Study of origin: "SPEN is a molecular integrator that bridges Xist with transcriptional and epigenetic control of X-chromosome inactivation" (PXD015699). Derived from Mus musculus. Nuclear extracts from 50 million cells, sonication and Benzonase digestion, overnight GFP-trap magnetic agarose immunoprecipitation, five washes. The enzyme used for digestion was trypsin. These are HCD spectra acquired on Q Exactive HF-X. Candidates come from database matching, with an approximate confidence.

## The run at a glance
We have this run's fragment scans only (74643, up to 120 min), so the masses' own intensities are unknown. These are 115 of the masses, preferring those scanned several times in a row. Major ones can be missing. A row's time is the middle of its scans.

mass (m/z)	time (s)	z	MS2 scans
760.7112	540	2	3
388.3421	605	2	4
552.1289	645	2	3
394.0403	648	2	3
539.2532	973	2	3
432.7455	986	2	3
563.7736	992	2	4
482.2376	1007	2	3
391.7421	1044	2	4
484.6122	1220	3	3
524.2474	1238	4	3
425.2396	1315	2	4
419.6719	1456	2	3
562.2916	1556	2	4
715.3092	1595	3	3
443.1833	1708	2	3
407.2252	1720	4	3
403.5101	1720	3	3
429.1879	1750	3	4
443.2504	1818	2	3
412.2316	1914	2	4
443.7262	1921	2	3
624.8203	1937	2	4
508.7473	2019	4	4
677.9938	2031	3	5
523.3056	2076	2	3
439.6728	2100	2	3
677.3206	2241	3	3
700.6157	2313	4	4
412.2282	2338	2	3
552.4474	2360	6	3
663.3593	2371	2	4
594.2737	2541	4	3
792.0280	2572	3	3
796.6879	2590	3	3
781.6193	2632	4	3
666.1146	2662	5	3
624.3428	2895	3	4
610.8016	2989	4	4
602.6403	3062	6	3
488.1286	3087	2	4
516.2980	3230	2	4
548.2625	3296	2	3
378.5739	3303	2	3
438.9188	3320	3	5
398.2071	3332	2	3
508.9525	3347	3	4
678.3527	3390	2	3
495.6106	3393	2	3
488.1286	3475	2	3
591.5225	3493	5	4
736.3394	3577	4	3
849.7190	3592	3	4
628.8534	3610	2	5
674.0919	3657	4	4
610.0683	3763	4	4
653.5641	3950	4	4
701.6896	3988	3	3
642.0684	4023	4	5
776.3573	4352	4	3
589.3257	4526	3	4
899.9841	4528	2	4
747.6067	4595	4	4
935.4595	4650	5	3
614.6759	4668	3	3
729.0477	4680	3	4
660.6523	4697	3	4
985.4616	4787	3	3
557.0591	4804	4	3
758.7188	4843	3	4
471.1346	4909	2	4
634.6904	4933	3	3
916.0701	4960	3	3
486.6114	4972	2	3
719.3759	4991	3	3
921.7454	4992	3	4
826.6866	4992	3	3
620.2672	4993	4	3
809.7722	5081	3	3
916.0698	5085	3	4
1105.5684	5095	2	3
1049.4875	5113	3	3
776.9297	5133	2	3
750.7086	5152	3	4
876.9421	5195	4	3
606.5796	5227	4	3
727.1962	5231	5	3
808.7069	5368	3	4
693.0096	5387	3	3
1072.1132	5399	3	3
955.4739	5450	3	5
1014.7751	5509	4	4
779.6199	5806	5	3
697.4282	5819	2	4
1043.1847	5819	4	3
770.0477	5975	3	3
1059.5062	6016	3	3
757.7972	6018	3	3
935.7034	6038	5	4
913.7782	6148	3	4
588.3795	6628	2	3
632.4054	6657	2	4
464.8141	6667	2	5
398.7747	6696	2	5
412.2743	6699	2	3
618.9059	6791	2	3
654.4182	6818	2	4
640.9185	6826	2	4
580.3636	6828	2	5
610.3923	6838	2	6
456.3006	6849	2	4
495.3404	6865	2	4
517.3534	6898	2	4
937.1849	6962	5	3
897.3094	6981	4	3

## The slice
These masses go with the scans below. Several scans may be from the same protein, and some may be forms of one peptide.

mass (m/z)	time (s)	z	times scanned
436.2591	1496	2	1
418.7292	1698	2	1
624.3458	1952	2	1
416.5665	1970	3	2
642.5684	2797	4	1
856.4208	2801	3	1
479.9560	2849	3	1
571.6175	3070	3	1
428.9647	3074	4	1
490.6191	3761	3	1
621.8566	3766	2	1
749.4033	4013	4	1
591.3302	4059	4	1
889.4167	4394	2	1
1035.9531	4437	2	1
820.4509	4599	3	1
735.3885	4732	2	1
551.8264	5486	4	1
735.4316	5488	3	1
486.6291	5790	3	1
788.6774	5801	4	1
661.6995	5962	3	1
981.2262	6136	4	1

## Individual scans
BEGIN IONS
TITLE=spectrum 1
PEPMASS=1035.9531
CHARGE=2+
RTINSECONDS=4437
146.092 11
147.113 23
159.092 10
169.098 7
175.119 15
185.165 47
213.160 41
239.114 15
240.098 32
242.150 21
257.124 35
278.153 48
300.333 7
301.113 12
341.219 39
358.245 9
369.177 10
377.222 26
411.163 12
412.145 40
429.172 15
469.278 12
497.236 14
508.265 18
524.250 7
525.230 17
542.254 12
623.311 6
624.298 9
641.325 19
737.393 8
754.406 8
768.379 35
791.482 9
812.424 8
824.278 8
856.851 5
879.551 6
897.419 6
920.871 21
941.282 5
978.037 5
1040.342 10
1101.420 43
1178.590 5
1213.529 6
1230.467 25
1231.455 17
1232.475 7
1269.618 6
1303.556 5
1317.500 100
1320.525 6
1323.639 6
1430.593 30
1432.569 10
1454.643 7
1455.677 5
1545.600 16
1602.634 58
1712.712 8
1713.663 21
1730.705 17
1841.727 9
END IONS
Possible peptides:
* VLQQGDISECCE[Dehydrated]PYM[Oxidation]VMK [70%]
* VLQQGDISECCE[Dehydrated]P[Oxidation]YMVMK [10%]
* something else [20%]
Source protein: Dedicator of cytokinesis protein 6 (Dock6, Q8VDR9)
Ion assignments (best match): y1 (147.113) | a2 (185.165) | b2 (213.160) | internal-LQ (242.150) | internal-QQ (257.124) | y2 (278.153) | internal-QGD (301.113) | b3 (341.219) | y3 (377.222) | internal-QQGD (429.172) | b4 (469.278) | b6-H2O (623.311) | b6-NH3 (624.298) | b6 (641.325) | b7 (754.406) | y15-H2O^2 (856.851) | y16-H2O^2 (920.871) | y9 (1101.420) | y10 (1230.467) | y11 (1317.500) | y12 (1430.593) | y13 (1545.600) | y14 (1602.634) | y15-NH3 (1713.663) | y15 (1730.705) | y16-NH3 (1841.727)

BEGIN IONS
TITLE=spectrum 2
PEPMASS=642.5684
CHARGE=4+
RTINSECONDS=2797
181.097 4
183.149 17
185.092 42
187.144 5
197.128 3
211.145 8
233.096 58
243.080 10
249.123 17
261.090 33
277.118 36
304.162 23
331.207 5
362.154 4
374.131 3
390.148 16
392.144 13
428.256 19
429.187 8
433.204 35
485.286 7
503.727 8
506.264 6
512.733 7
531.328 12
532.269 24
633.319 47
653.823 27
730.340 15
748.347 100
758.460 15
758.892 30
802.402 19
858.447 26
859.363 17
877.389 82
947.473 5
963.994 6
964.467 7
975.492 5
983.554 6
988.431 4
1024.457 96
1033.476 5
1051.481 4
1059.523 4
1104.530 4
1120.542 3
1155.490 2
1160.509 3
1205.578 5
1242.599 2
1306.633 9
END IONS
Possible peptides:
* YQHLSTAYSPITTETQREWQK [90%]
Source protein: Dedicator of cytokinesis protein 6 (Dock6, Q8VDR9)
Ion assignments: b3 (429.187) | y12^3 (506.264) | y10^2 (653.823) | b6 (730.340) | y12^2 (758.892) | y13^2 (802.402) | b8 (964.467) | y7 (975.492) | b9-H2O (1033.476) | b9 (1051.481) | y8 (1104.530) | y9 (1205.578) | y10 (1306.633)
Looks chimeric with: EMFEDTVEER (2+), giving b2 (261.090) | y2 (304.162) | y3 (433.204) | y4 (532.269) | y5 (633.319) | y6 (748.347) | y7 (877.389) | y8 (1024.457) | y9 (1155.490)

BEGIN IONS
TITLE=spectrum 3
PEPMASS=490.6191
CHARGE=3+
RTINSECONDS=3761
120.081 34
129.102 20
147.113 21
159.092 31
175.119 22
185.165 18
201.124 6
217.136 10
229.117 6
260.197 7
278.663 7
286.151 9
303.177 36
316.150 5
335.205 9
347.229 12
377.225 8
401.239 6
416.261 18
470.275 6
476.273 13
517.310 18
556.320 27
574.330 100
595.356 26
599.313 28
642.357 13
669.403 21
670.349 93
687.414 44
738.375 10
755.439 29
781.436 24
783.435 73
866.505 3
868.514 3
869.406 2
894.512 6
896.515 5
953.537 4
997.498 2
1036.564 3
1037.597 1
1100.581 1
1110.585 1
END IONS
Possible peptides:
* ARLEEAILGTIGAR [99%]
Source protein: Dedicator of cytokinesis protein 6 (Dock6, Q8VDR9)
Ion assignments: y1 (175.119) | y6-H2O^2 (278.663) | y3-NH3 (286.151) | y3 (303.177) | y7-H2O^2 (335.205) | y4 (416.261) | b4 (470.275) | y5 (517.310) | y6-H2O (556.320) | y6 (574.330) | b5 (599.313) | a6 (642.357) | y7-H2O (669.403) | b6 (670.349) | y7 (687.414) | a7 (755.439) | b7 (783.435) | b8 (896.515) | b9 (953.537)

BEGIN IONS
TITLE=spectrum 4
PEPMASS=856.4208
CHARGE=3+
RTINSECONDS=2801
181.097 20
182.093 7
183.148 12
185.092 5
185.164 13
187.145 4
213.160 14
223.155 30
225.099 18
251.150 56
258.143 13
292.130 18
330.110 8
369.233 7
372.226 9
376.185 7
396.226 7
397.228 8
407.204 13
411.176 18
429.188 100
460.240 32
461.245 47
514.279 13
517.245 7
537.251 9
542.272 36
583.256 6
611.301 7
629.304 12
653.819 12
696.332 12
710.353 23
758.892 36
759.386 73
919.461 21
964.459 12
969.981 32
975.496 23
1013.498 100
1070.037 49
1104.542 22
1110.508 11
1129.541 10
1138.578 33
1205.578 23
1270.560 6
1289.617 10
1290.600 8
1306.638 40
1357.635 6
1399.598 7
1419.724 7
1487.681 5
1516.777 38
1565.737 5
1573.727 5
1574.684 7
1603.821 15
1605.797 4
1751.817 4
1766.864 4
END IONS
Same neutral mass as scan 2, in a different charge state and at about the same time. Shared peaks include scan 2's b3, b8, y7, y8, y9, y10, y10^2 and y12^2.
Possible peptides:
* YQHLSTAYSPITTETQREWQK [99%]
Source protein: Dedicator of cytokinesis protein 6 (Dock6, Q8VDR9)
Ion assignments: internal-SP (185.092) | internal-HL-CO (223.155) | internal-HL (251.150) | y2-NH3 (258.143) | b2 (292.130) | b3-H2O (411.176) | b3 (429.188) | y3 (461.245) | a4 (514.279) | b9-H2O^2 (517.245) | b4 (542.272) | b5-H2O (611.301) | b5 (629.304) | y10^2 (653.819) | y12^2 (758.892) | y19^3 (759.386) | y15^2 (919.461) | b8 (964.459) | y16^2 (969.981) | y7 (975.496) | y17^2 (1013.498) | y18^2 (1070.037) | y8 (1104.542) | y19^2 (1138.578) | y9 (1205.578) | y10-NH3 (1289.617) | y10 (1306.638) | y11 (1419.724) | y12 (1516.777) | y13 (1603.821) | y14 (1766.864)

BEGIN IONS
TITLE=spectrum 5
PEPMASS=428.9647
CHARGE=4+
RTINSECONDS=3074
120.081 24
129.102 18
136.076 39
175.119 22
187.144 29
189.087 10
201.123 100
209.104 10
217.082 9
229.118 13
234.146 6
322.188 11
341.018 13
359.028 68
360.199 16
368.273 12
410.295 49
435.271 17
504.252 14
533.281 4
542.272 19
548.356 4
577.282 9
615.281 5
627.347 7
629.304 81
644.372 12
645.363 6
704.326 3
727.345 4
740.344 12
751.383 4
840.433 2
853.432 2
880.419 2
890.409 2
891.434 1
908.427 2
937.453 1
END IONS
Possible peptides:
* DTLPQLHGFAEGSGQR [90%]
Source protein: Dedicator of cytokinesis protein 6 (Dock6, Q8VDR9)
Ion assignments: Imm-F (120.081) | y1 (175.119) | a2 (189.087) | b2 (217.082) | y3 (360.199) | y5 (504.252) | y6-H2O (615.281) | y7 (704.326) | y9-H2O (890.409) | y9 (908.427)
Looks chimeric with: HALIIYDDLSK (3+), giving b2 (209.104) | y2 (234.146) | b3 (322.188) | b4 (435.271) | b5 (548.356) | y5 (577.282) | y6 (740.344) | y7 (853.432)

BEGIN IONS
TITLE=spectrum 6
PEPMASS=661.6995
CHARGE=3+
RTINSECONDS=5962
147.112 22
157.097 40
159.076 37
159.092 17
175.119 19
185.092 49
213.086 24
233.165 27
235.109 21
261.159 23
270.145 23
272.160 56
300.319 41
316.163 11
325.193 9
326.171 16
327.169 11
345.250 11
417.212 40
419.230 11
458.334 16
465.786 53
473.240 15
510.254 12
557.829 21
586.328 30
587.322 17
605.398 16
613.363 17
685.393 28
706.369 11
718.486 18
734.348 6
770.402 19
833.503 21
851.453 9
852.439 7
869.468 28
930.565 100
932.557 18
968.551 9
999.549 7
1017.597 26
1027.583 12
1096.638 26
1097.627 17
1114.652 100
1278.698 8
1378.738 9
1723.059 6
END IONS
Possible peptides:
* SAIFSVTYPSPDIFLVVK [99%]
Source protein: Dedicator of cytokinesis protein 6 (Dock6, Q8VDR9)
Ion assignments: y1 (147.112) | internal-PS-CO (157.097) | b2 (159.076) | internal-PS (185.092) | internal-PD (213.086) | internal-IF-CO (233.165) | internal-FS (235.109) | internal-IF (261.159) | b3 (272.160) | internal-PDI (326.171) | y3 (345.250) | b4 (419.230) | y4 (458.334) | y8^2 (465.786) | internal-PDIF (473.240) | internal-PSPDI (510.254) | y10^2 (557.829) | b6-H2O (587.322) | y5 (605.398) | internal-PDIFLV (685.393) | b7 (706.369) | y6 (718.486) | y8 (930.565) | y9 (1017.597) | y10-H2O (1096.638) | y10-NH3 (1097.627) | y10 (1114.652)

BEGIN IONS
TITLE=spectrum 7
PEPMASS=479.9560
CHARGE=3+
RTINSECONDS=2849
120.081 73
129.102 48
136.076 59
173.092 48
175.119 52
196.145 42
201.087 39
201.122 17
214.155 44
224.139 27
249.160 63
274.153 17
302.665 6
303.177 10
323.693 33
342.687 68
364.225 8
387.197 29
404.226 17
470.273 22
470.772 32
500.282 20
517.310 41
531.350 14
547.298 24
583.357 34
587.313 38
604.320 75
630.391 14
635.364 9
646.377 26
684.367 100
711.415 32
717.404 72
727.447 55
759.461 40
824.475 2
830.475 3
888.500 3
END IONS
Possible peptides:
* LREALQPLLTQR [99%]
Source protein: Dedicator of cytokinesis protein 6 (Dock6, Q8VDR9)
Ion assignments: y1 (175.119) | y2 (303.177) | y6^2 (364.225) | y3-NH3 (387.197) | y3 (404.226) | b4 (470.273) | y4-NH3 (500.282) | y4 (517.310) | b5 (583.357) | y5 (630.391) | b6 (711.415) | y6 (727.447)

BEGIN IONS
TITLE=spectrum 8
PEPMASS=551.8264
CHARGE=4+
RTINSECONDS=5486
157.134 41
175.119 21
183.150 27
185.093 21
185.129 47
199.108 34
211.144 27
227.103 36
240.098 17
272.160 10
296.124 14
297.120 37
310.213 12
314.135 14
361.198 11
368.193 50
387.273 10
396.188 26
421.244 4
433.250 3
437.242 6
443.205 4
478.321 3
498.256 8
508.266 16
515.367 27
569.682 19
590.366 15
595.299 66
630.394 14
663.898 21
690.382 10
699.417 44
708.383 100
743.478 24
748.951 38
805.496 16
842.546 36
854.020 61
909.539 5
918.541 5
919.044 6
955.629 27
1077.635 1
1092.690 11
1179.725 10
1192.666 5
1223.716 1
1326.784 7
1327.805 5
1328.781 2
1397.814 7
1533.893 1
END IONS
Possible peptides:
* LASPEPLVAFSHLVLDKLVR [99%]
Source protein: Dedicator of cytokinesis protein 6 (Dock6, Q8VDR9)
Ion assignments: a2 (157.134) | y1 (175.119) | internal-PL-CO (183.150) | internal-SP (185.093) | b2 (185.129) | internal-PE-CO (199.108) | internal-PL (211.144) | internal-PE (227.103) | b3 (272.160) | internal-SPE-H2O (296.124) | internal-PLV (310.213) | internal-SPE (314.135) | y3 (387.273) | internal-PEPL (437.242) | internal-AFSH (443.205) | y8^2 (478.321) | b5 (498.256) | y4 (515.367) | y15^3 (569.682) | y10^2 (590.366) | y5 (630.394) | y11^2 (663.898) | b7-H2O (690.382) | y12^2 (699.417) | y6 (743.478) | y13^2 (748.951) | y14^2 (805.496) | y7 (842.546) | y15^2 (854.020) | y16-H2O^2 (909.539) | y16^2 (918.541) | y16^2 13C (919.044) | y8 (955.629) | y9 (1092.690) | y10 (1179.725) | y11 (1326.784)

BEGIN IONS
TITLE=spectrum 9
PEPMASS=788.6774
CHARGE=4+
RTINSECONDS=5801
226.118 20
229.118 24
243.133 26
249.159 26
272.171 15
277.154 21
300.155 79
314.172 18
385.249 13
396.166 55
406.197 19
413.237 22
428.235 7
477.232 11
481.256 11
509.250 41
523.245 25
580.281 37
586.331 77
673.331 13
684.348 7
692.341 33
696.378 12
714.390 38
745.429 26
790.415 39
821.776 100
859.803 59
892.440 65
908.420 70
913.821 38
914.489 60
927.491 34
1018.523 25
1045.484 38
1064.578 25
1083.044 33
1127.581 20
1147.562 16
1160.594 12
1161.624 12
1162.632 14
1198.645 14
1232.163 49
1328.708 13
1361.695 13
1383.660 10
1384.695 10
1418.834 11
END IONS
Possible peptides:
* VAELYLPLLSLARDTLPQLHGFAEGSGQR [60%]
* something else [40%]
Source protein: Dedicator of cytokinesis protein 6 (Dock6, Q8VDR9), if the peptide is right
Ion assignments: b3 (300.155) | internal-AEL (314.172) | internal-ELY (406.197) | b4 (413.237) | internal-AELY (477.232) | y10^2 (523.245) | y13^2 (692.341) | y15-H2O^2 (790.415) | y23^3 (821.776) | y9 (908.420) | y25^3 (913.821) | y19-NH3^2 (1018.523) | y10 (1045.484) | y23^2 (1232.163) | y25-NH3^2 (1361.695) | y13 (1383.660)

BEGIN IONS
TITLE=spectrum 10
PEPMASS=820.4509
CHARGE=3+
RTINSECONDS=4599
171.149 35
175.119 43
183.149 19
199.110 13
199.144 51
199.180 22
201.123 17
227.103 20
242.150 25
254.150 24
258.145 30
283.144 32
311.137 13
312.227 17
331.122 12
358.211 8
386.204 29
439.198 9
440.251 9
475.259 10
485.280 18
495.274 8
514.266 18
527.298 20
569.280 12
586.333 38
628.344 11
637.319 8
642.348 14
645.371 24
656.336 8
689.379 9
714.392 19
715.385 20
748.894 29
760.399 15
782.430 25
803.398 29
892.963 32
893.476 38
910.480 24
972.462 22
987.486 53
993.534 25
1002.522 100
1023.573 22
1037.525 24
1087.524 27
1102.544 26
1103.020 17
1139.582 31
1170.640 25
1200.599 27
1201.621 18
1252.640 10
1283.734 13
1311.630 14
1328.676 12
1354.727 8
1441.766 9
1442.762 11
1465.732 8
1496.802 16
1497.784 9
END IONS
Possible peptides:
* VVLYSLGSAQSALFLQHGLATQR [99%]
Source protein: Dedicator of cytokinesis protein 6 (Dock6, Q8VDR9)
Ion assignments: a2 (171.149) | y1 (175.119) | b2 (199.144) | internal-GLA (242.150) | internal-SLG (258.145) | b3 (312.227) | y4 (475.259) | y6-NH3 (628.344) | y6 (645.371) | y7 (782.430) | y17^2 (892.963) | y8-NH3 (893.476) | y8 (910.480) | y9 (1023.573) | y10 (1170.640) | y11 (1283.734) | y13 (1441.766) | y13 13C (1442.762)

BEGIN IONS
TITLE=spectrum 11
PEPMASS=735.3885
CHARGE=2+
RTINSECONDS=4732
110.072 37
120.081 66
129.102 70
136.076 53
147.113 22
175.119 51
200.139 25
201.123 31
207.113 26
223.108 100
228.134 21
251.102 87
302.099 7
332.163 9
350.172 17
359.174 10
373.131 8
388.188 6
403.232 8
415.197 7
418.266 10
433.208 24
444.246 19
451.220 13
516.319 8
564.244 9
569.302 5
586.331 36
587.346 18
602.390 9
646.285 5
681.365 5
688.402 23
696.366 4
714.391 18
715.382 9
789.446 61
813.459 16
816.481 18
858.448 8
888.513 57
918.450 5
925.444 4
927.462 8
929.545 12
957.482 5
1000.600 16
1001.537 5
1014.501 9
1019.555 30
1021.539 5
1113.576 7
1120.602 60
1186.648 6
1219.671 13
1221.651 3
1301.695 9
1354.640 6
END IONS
Possible peptides:
* SYVTMVTTALIDR [99%]
Source protein: Isoform 2 of CLIP-associating protein 2 (Clasp2, Q8BRT1-5) (or a close relative)
Ion assignments: Imm-Y (136.076) | y1 (175.119) | internal-VT (201.123) | a2 (223.108) | b2 (251.102) | b3-H2O (332.163) | b3 (350.172) | y3 (403.232) | b4-H2O (433.208) | b4 (451.220) | y4 (516.319) | b5-H2O (564.244) | y5 (587.346) | y6 (688.402) | y7 (789.446) | y8 (888.513) | y9-H2O (1001.537) | y9 (1019.555) | y10 (1120.602) | y11 (1219.671)

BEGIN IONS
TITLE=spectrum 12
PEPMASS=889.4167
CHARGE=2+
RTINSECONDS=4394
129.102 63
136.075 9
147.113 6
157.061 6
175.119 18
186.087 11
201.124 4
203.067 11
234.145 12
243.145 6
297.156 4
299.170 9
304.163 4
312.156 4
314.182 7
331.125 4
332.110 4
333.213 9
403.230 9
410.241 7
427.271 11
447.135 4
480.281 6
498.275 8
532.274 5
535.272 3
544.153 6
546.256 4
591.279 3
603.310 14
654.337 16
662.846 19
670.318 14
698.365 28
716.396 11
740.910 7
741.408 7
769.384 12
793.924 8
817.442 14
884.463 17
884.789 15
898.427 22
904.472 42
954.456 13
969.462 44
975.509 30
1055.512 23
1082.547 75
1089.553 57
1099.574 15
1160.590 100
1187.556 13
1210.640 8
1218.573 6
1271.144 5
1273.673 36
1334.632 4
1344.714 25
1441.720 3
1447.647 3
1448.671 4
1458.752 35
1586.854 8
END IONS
Possible peptides:
* ISENFYFDLNSDSVK [90%]
Source protein: Dedicator of cytokinesis protein 6 (Dock6, Q8VDR9)
Ion assignments: y1-H2O (129.102) | Imm-Y (136.075) | y1 (147.113) | b2 (201.124) | b3-H2O (312.156) | y3 (333.213) | y5 (535.272) | b5 (591.279) | y10 (1187.556) | y11 (1334.632) | y12 (1448.671)
Looks chimeric with: KGGPSAGDVEAIKNAIANASTLAEVER (3+), giving y1 (175.119) | b3 (243.145) | y2 (304.163) | y3 (403.230) | y4 (532.274) | y5 (603.310) | b8 (670.318) | y6 (716.396) | b9 (769.384) | y7 (817.442) | b10 (898.427) | y8 (904.472) | b11 (969.462) | y9 (975.509) | b12 (1082.547) | y10 (1089.553) | y11 (1160.590) | b13 (1210.640) | y12 (1273.673) | y13 (1344.714) | y14 (1458.752) | y15 (1586.854)

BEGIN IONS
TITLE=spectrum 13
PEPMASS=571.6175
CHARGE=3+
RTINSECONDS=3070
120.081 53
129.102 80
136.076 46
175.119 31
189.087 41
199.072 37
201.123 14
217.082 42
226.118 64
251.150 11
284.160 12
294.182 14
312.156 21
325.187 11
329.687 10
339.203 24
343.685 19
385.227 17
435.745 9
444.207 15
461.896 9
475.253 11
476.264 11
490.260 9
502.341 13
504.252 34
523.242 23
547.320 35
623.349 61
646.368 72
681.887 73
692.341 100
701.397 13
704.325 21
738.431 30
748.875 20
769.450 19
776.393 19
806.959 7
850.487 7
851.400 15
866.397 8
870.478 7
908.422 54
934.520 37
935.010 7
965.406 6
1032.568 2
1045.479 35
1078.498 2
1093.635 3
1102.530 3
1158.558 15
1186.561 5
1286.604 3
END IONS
The same neutral mass as scan 5, in a different charge state and at about the same time. Shared peaks include scan 5's b2, y1, y5, y7 and y9.
Possible peptides:
* DTLPQLHGFAEGSGQR [99%]
Source protein: Dedicator of cytokinesis protein 6 (Dock6, Q8VDR9)
Ion assignments: Imm-F (120.081) | y1 (175.119) | a2 (189.087) | b2-H2O (199.072) | b2 (217.082) | b3-H2O (312.156) | internal-LPQ (339.203) | y13^3 (461.896) | internal-PQLH (476.264) | y5 (504.252) | y10^2 (523.242) | y13^2 (692.341) | y7 (704.325) | y14^2 (748.875) | y8 (851.400) | y9 (908.422) | y10 (1045.479) | y11 (1158.558)

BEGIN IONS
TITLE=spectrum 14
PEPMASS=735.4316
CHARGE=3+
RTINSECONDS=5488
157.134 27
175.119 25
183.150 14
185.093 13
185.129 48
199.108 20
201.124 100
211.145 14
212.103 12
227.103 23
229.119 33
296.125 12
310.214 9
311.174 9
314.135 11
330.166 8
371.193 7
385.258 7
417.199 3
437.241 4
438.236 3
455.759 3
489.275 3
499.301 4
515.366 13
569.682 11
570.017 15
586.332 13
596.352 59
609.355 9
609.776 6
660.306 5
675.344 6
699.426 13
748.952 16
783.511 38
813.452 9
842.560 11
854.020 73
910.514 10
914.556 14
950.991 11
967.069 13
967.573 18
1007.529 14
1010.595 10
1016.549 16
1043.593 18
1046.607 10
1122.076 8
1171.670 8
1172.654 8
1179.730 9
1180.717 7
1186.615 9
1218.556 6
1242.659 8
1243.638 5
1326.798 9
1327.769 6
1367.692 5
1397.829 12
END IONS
The same neutral mass as scan 8, in a different charge state and at about the same time. Recurring here: scan 8's y1, y4, y7, y10, y11, y12^2, y13^2 and y15^2.
Possible peptides:
* LASPEPLVAFSHLVLDKLVR [99%]
Source protein: Dedicator of cytokinesis protein 6 (Dock6, Q8VDR9)
Ion assignments: a2 (157.134) | y1 (175.119) | b2 (185.129) | internal-SPE-H2O (296.125) | internal-PLV (310.214) | internal-SPE (314.135) | internal-PEPL (437.241) | y4 (515.366) | y12^2 (699.426) | y13^2 (748.952) | y7 (842.560) | y15^2 (854.020) | y17^2 (967.069) | y17^2 13C (967.573) | y18^2 (1010.595) | y10 (1179.730) | y11 (1326.798) | y12 (1397.829)

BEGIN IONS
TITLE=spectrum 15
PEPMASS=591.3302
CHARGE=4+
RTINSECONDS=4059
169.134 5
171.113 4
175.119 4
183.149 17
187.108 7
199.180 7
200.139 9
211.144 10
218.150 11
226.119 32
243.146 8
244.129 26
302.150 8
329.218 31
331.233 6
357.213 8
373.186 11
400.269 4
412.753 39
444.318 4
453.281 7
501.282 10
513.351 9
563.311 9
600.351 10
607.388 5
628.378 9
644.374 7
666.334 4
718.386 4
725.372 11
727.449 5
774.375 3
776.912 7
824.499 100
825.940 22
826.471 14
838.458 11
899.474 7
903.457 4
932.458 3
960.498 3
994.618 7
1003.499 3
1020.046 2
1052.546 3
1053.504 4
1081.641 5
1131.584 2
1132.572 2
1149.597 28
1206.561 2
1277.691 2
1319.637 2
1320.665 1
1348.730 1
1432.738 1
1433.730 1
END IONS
Possible peptides:
* LPLNKFPGFAKPGMEQYLLAK [99%]
Source protein: Sorting nexin-9 (Snx9, Q91VH2)
Ion assignments: a2 (183.149) | y2-H2O (200.139) | b2 (211.144) | y2 (218.150) | y3 (331.233) | y4 (444.318) | y5 (607.388) | y14^2 (776.912) | y18^2 (1020.046) | y9 (1052.546) | y10-H2O (1131.584) | y10-NH3 (1132.572) | y10 (1149.597) | y11 (1277.691) | y12 (1348.730)

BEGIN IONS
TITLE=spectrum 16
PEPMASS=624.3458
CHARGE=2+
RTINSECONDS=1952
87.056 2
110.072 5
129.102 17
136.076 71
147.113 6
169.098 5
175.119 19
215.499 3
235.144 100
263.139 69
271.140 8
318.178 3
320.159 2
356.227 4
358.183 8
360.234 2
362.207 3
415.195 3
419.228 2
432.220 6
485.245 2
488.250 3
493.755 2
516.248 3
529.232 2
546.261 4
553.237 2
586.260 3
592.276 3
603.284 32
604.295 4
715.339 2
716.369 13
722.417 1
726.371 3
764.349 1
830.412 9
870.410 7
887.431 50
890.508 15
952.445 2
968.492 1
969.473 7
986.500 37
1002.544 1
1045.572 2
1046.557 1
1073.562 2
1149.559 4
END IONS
Possible peptides:
* GSGRPASLYLAR [90%]
Source protein: Dedicator of cytokinesis protein 6 (Dock6, Q8VDR9)
Ion assignments: Imm-Y (136.076) | y1 (175.119) | b4 (358.183) | y6 (722.417) | y8 (890.508) | b10 (1002.544) | a11 (1045.572) | b11 (1073.562)
Looks chimeric with: VYVGNLGNNGNK (2+), giving y1 (147.113) | b2 (263.139) | y3 (318.178) | b3 (362.207) | b4 (419.228) | y4 (432.220) | y5 (546.261) | y6 (603.284) | y7 (716.369) | y8 (830.412) | y9 (887.431) | y10 (986.500) | y11 (1149.559)

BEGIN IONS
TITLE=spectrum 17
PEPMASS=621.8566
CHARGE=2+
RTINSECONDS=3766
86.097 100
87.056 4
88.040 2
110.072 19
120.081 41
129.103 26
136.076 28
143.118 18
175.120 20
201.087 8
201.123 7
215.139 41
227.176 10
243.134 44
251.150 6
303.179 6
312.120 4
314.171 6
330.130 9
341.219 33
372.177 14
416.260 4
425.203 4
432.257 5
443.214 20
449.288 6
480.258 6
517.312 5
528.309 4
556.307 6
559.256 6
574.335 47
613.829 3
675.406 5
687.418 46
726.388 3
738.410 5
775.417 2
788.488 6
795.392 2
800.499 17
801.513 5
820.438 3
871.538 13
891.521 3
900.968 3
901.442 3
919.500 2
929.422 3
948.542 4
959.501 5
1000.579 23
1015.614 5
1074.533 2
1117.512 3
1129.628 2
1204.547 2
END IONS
Relative to scan 3, this peptide measures about 227.14 Da lighter. Recurring here: scan 3's y1, y3, y4, y5, y6 and y7. Shifted by that mass: scan 3's b4 to 243.134 (b2 here), b5 to 372.177 (b3 here), b6 to 443.214 (b4 here), b7 to 556.307 (b5 here).
Possible peptides:
* LEEAILGTIGAR [99%]
Source protein: Dedicator of cytokinesis protein 6 (Dock6, Q8VDR9)
Ion assignments: Imm-L/I (86.097) | y1 (175.120) | internal-EA (201.087) | a2 (215.139) | internal-IL (227.176) | b2 (243.134) | y3 (303.179) | internal-EEA-H2O (312.120) | internal-EAI (314.171) | internal-EEA (330.130) | b3 (372.177) | y4 (416.260) | b4-H2O (425.203) | b4 (443.214) | y5 (517.312) | b5 (556.307) | y6 (574.335) | y7 (687.418) | y8 (800.499) | y9 (871.538) | y10 (1000.579) | y11 (1129.628)

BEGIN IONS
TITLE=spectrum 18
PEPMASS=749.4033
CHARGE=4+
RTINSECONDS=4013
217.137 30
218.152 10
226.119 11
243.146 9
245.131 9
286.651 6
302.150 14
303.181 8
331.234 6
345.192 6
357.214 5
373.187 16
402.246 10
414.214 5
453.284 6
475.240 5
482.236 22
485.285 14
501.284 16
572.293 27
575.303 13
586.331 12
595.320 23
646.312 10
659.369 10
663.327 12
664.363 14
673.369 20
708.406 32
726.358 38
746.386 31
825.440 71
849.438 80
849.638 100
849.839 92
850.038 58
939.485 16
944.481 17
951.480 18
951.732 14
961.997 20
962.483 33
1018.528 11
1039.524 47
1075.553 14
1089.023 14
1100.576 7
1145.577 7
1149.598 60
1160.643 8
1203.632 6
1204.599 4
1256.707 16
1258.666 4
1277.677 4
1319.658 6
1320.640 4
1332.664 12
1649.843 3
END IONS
Compared with scan 15, this peptide measures about 632.29 Da heavier. The peaks in common include scan 15's y2, y3 and y10.
Possible peptides:
* AGASSMKLPLNKFPGFAKPGMEQYLLAK [60%]
* something else [40%]
Source protein: Sorting nexin-9 (Snx9, Q91VH2), if the peptide is right
Ion assignments: y2 (218.152) | internal-FPG (302.150) | y3 (331.234) | internal-PGFA (373.187) | internal-KPGM (414.214) | internal-PLNK (453.284) | internal-PGFAK (501.284) | y10^2 (575.303) | b13-H2O^2 (664.363) | b13^2 (673.369) | b8 (746.386) | y15^2 (825.440) | y10 (1149.598)
Looks chimeric with: RVFEMVEALQEHPRDPNQILIGYSR (4+), giving y4 (482.236) | y5 (595.320) | b5 (663.327) | y6 (708.406) | b8 (962.483) | y10 (1160.643) | b11 (1332.664)

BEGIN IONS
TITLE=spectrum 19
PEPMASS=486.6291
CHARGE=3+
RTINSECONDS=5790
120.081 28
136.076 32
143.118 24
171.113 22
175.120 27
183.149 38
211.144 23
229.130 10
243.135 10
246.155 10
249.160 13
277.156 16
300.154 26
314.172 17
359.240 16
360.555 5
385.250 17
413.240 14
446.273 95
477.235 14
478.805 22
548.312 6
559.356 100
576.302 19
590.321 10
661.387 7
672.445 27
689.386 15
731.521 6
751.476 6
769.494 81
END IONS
Possible peptides:
* VAELYLPLLSLAR [99%]
Source protein: Dedicator of cytokinesis protein 6 (Dock6, Q8VDR9)
Ion assignments: Imm-Y (136.076) | a2 (143.118) | b2 (171.113) | y1 (175.120) | internal-LP-CO (183.149) | internal-LP (211.144) | y2-NH3 (229.130) | internal-EL (243.135) | y2 (246.155) | internal-LY-CO (249.160) | internal-LY (277.156) | b3 (300.154) | internal-AEL (314.172) | y3 (359.240) | y7^2 (385.250) | b4 (413.240) | y4 (446.273) | internal-AELY (477.235) | a5 (548.312) | y5 (559.356) | b5 (576.302) | y6 (672.445) | b6 (689.386) | y7-H2O (751.476) | y7 (769.494)

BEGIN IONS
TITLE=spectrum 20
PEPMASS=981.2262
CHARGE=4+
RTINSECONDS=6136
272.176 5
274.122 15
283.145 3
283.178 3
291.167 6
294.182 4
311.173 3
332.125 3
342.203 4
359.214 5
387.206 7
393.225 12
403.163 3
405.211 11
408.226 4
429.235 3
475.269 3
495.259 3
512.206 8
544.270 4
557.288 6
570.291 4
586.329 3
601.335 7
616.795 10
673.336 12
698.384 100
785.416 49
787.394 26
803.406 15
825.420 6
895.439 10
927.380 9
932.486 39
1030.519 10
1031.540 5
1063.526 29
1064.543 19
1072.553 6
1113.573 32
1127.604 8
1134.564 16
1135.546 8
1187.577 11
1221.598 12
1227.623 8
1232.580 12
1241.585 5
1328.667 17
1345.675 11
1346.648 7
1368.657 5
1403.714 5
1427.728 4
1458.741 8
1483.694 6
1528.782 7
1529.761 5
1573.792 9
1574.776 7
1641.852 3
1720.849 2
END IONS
Possible peptides:
* VMYDFAAEPGNNELTVTEGEIITVTNPNVGGGWLEGK [60%]
* something else [40%]
Source protein: Sorting nexin-9 (Snx9, Q91VH2), if the peptide is right
Ion assignments: y4-NH3 (429.235) | y11^2 (557.288) | y8 (803.406) | b8 (927.380) | y11 (1113.573) | y12 (1227.623) | y13 (1328.667) | y14 (1427.728) | y15 (1528.782) | y16 (1641.852)
Looks chimeric with: MAAIGTDKELSDLLDFSAMFSPPVNSGK (3+), giving b3 (274.122) | y3 (291.167) | b4 (387.206) | y4 (405.211) | y6 (601.335) | y7 (698.384) | y8 (785.416) | y9 (932.486) | b10 (1030.519) | y10 (1063.526) | y11 (1134.564) | y12 (1221.598) | b12 (1232.580) | b13 (1345.675) | y13 (1368.657) | y14 (1483.694) | b16 (1720.849)

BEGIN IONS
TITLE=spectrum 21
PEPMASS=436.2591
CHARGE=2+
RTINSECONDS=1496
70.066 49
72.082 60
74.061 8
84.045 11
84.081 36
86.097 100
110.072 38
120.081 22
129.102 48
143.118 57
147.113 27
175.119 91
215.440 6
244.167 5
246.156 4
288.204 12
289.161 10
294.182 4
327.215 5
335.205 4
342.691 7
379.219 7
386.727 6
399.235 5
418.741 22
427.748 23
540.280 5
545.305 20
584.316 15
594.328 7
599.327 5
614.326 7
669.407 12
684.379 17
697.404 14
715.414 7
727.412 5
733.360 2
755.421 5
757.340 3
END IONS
Possible peptides:
* GLREQLR [60%]
* something else [40%]
Ion assignments: Imm-E-H2O (84.045) | Imm-L/I (86.097) | a2 (143.118) | y1 (175.119) | y2 (288.204) | b3 (327.215) | y5-NH3^2 (342.691) | y3-NH3 (399.235) | prec-NH3^2 (427.748) | y4 (545.305) | b5 (584.316) | a6 (669.407) | y5-NH3 (684.379) | b6 (697.404)

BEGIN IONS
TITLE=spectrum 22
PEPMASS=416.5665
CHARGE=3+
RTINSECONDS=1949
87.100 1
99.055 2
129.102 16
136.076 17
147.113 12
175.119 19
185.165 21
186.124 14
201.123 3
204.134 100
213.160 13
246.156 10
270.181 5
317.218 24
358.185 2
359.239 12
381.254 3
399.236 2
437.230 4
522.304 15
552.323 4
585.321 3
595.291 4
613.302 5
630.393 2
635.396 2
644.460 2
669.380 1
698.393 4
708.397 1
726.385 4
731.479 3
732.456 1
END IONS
Possible peptides:
* GSGRPASLYLAR [99%]
Source protein: Dedicator of cytokinesis protein 6 (Dock6, Q8VDR9)
Ion assignments: Imm-Y (136.076) | y1 (175.119) | y2 (246.156) | b4 (358.185) | y3 (359.239) | b5-H2O (437.230) | y4 (522.304) | y10^2 (552.323) | b7-H2O (595.291) | b7 (613.302) | y5 (635.396) | a8 (698.393) | b8 (726.385)

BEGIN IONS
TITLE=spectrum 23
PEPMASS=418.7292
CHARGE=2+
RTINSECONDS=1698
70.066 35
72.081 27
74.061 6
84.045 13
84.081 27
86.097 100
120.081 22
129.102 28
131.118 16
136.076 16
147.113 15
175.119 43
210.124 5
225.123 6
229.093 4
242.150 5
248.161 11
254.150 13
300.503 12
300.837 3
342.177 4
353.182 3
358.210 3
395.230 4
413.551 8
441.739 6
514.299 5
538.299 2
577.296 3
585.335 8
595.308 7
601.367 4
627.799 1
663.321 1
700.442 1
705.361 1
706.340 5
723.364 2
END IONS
Possible peptides:
* LQEAFTK [99%]
Source protein: Dedicator of cytokinesis protein 6 (Dock6, Q8VDR9)
Ion assignments: Imm-T (74.061) | Imm-E-H2O (84.045) | Imm-K-NH3 (84.081) | Imm-L/I (86.097) | Imm-F (120.081) | y1-H2O (129.102) | y1 (147.113) | b2-NH3 (225.123) | b2 (242.150) | y2 (248.161) | b3-H2O (353.182) | y3 (395.230) | y5-H2O (577.296) | y5 (595.308) | y6-H2O (705.361) | y6-NH3 (706.340) | y6 (723.364)

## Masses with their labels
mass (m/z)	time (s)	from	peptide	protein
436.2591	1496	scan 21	GLREQLR (uncertain)	-
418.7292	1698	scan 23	LQEAFTK	Dock6
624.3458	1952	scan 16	GSGRPASLYLAR	Dock6
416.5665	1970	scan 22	GSGRPASLYLAR	Dock6
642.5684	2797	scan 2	YQHLSTAYSPITTETQREWQK	Dock6
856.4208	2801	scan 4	YQHLSTAYSPITTETQREWQK	Dock6
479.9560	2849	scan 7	LREALQPLLTQR	Dock6
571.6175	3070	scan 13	DTLPQLHGFAEGSGQR	Dock6
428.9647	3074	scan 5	DTLPQLHGFAEGSGQR	Dock6
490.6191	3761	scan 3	ARLEEAILGTIGAR	Dock6
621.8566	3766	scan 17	LEEAILGTIGAR	Dock6
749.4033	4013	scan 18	AGASSMKLPLNKFPGFAKPGMEQYLLAK (uncertain)	Snx9, if the peptide is right
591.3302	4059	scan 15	LPLNKFPGFAKPGMEQYLLAK	Snx9
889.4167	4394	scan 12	ISENFYFDLNSDSVK	Dock6
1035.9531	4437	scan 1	VLQQGDISECCE[Dehydrated]PYM[Oxidation]VMK (site uncertain)	Dock6
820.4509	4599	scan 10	VVLYSLGSAQSALFLQHGLATQR	Dock6
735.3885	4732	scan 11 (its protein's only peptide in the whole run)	SYVTMVTTALIDR	Clasp2 (or a close relative) (rests on one peptide)
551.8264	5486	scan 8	LASPEPLVAFSHLVLDKLVR	Dock6
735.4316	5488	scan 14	LASPEPLVAFSHLVLDKLVR	Dock6
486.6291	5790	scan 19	VAELYLPLLSLAR	Dock6
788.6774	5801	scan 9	VAELYLPLLSLARDTLPQLHGFAEGSGQR (uncertain)	Dock6, if the peptide is right
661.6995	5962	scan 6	SAIFSVTYPSPDIFLVVK	Dock6
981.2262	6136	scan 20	VMYDFAAEPGNNELTVTEGEIITVTNPNVGGGWLEGK (uncertain)	Snx9, if the peptide is right

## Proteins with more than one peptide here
- Scans 1, 2, 3, 4, 5, 6, 7, 8, 10, 12, 13, 14, 16, 17, 19, 22 and 23: 13 peptides of Dedicator of cytokinesis protein 6 (Dock6, Q8VDR9). These scans cover residues 127-147, 292-306, 324-341, 345-362, 764-783, 864-875, 1194-1222, 1352-1365, 1452-1474, 1763-1769 and 2043-2054 of its 2080 residues. Scan 9 may belong here too.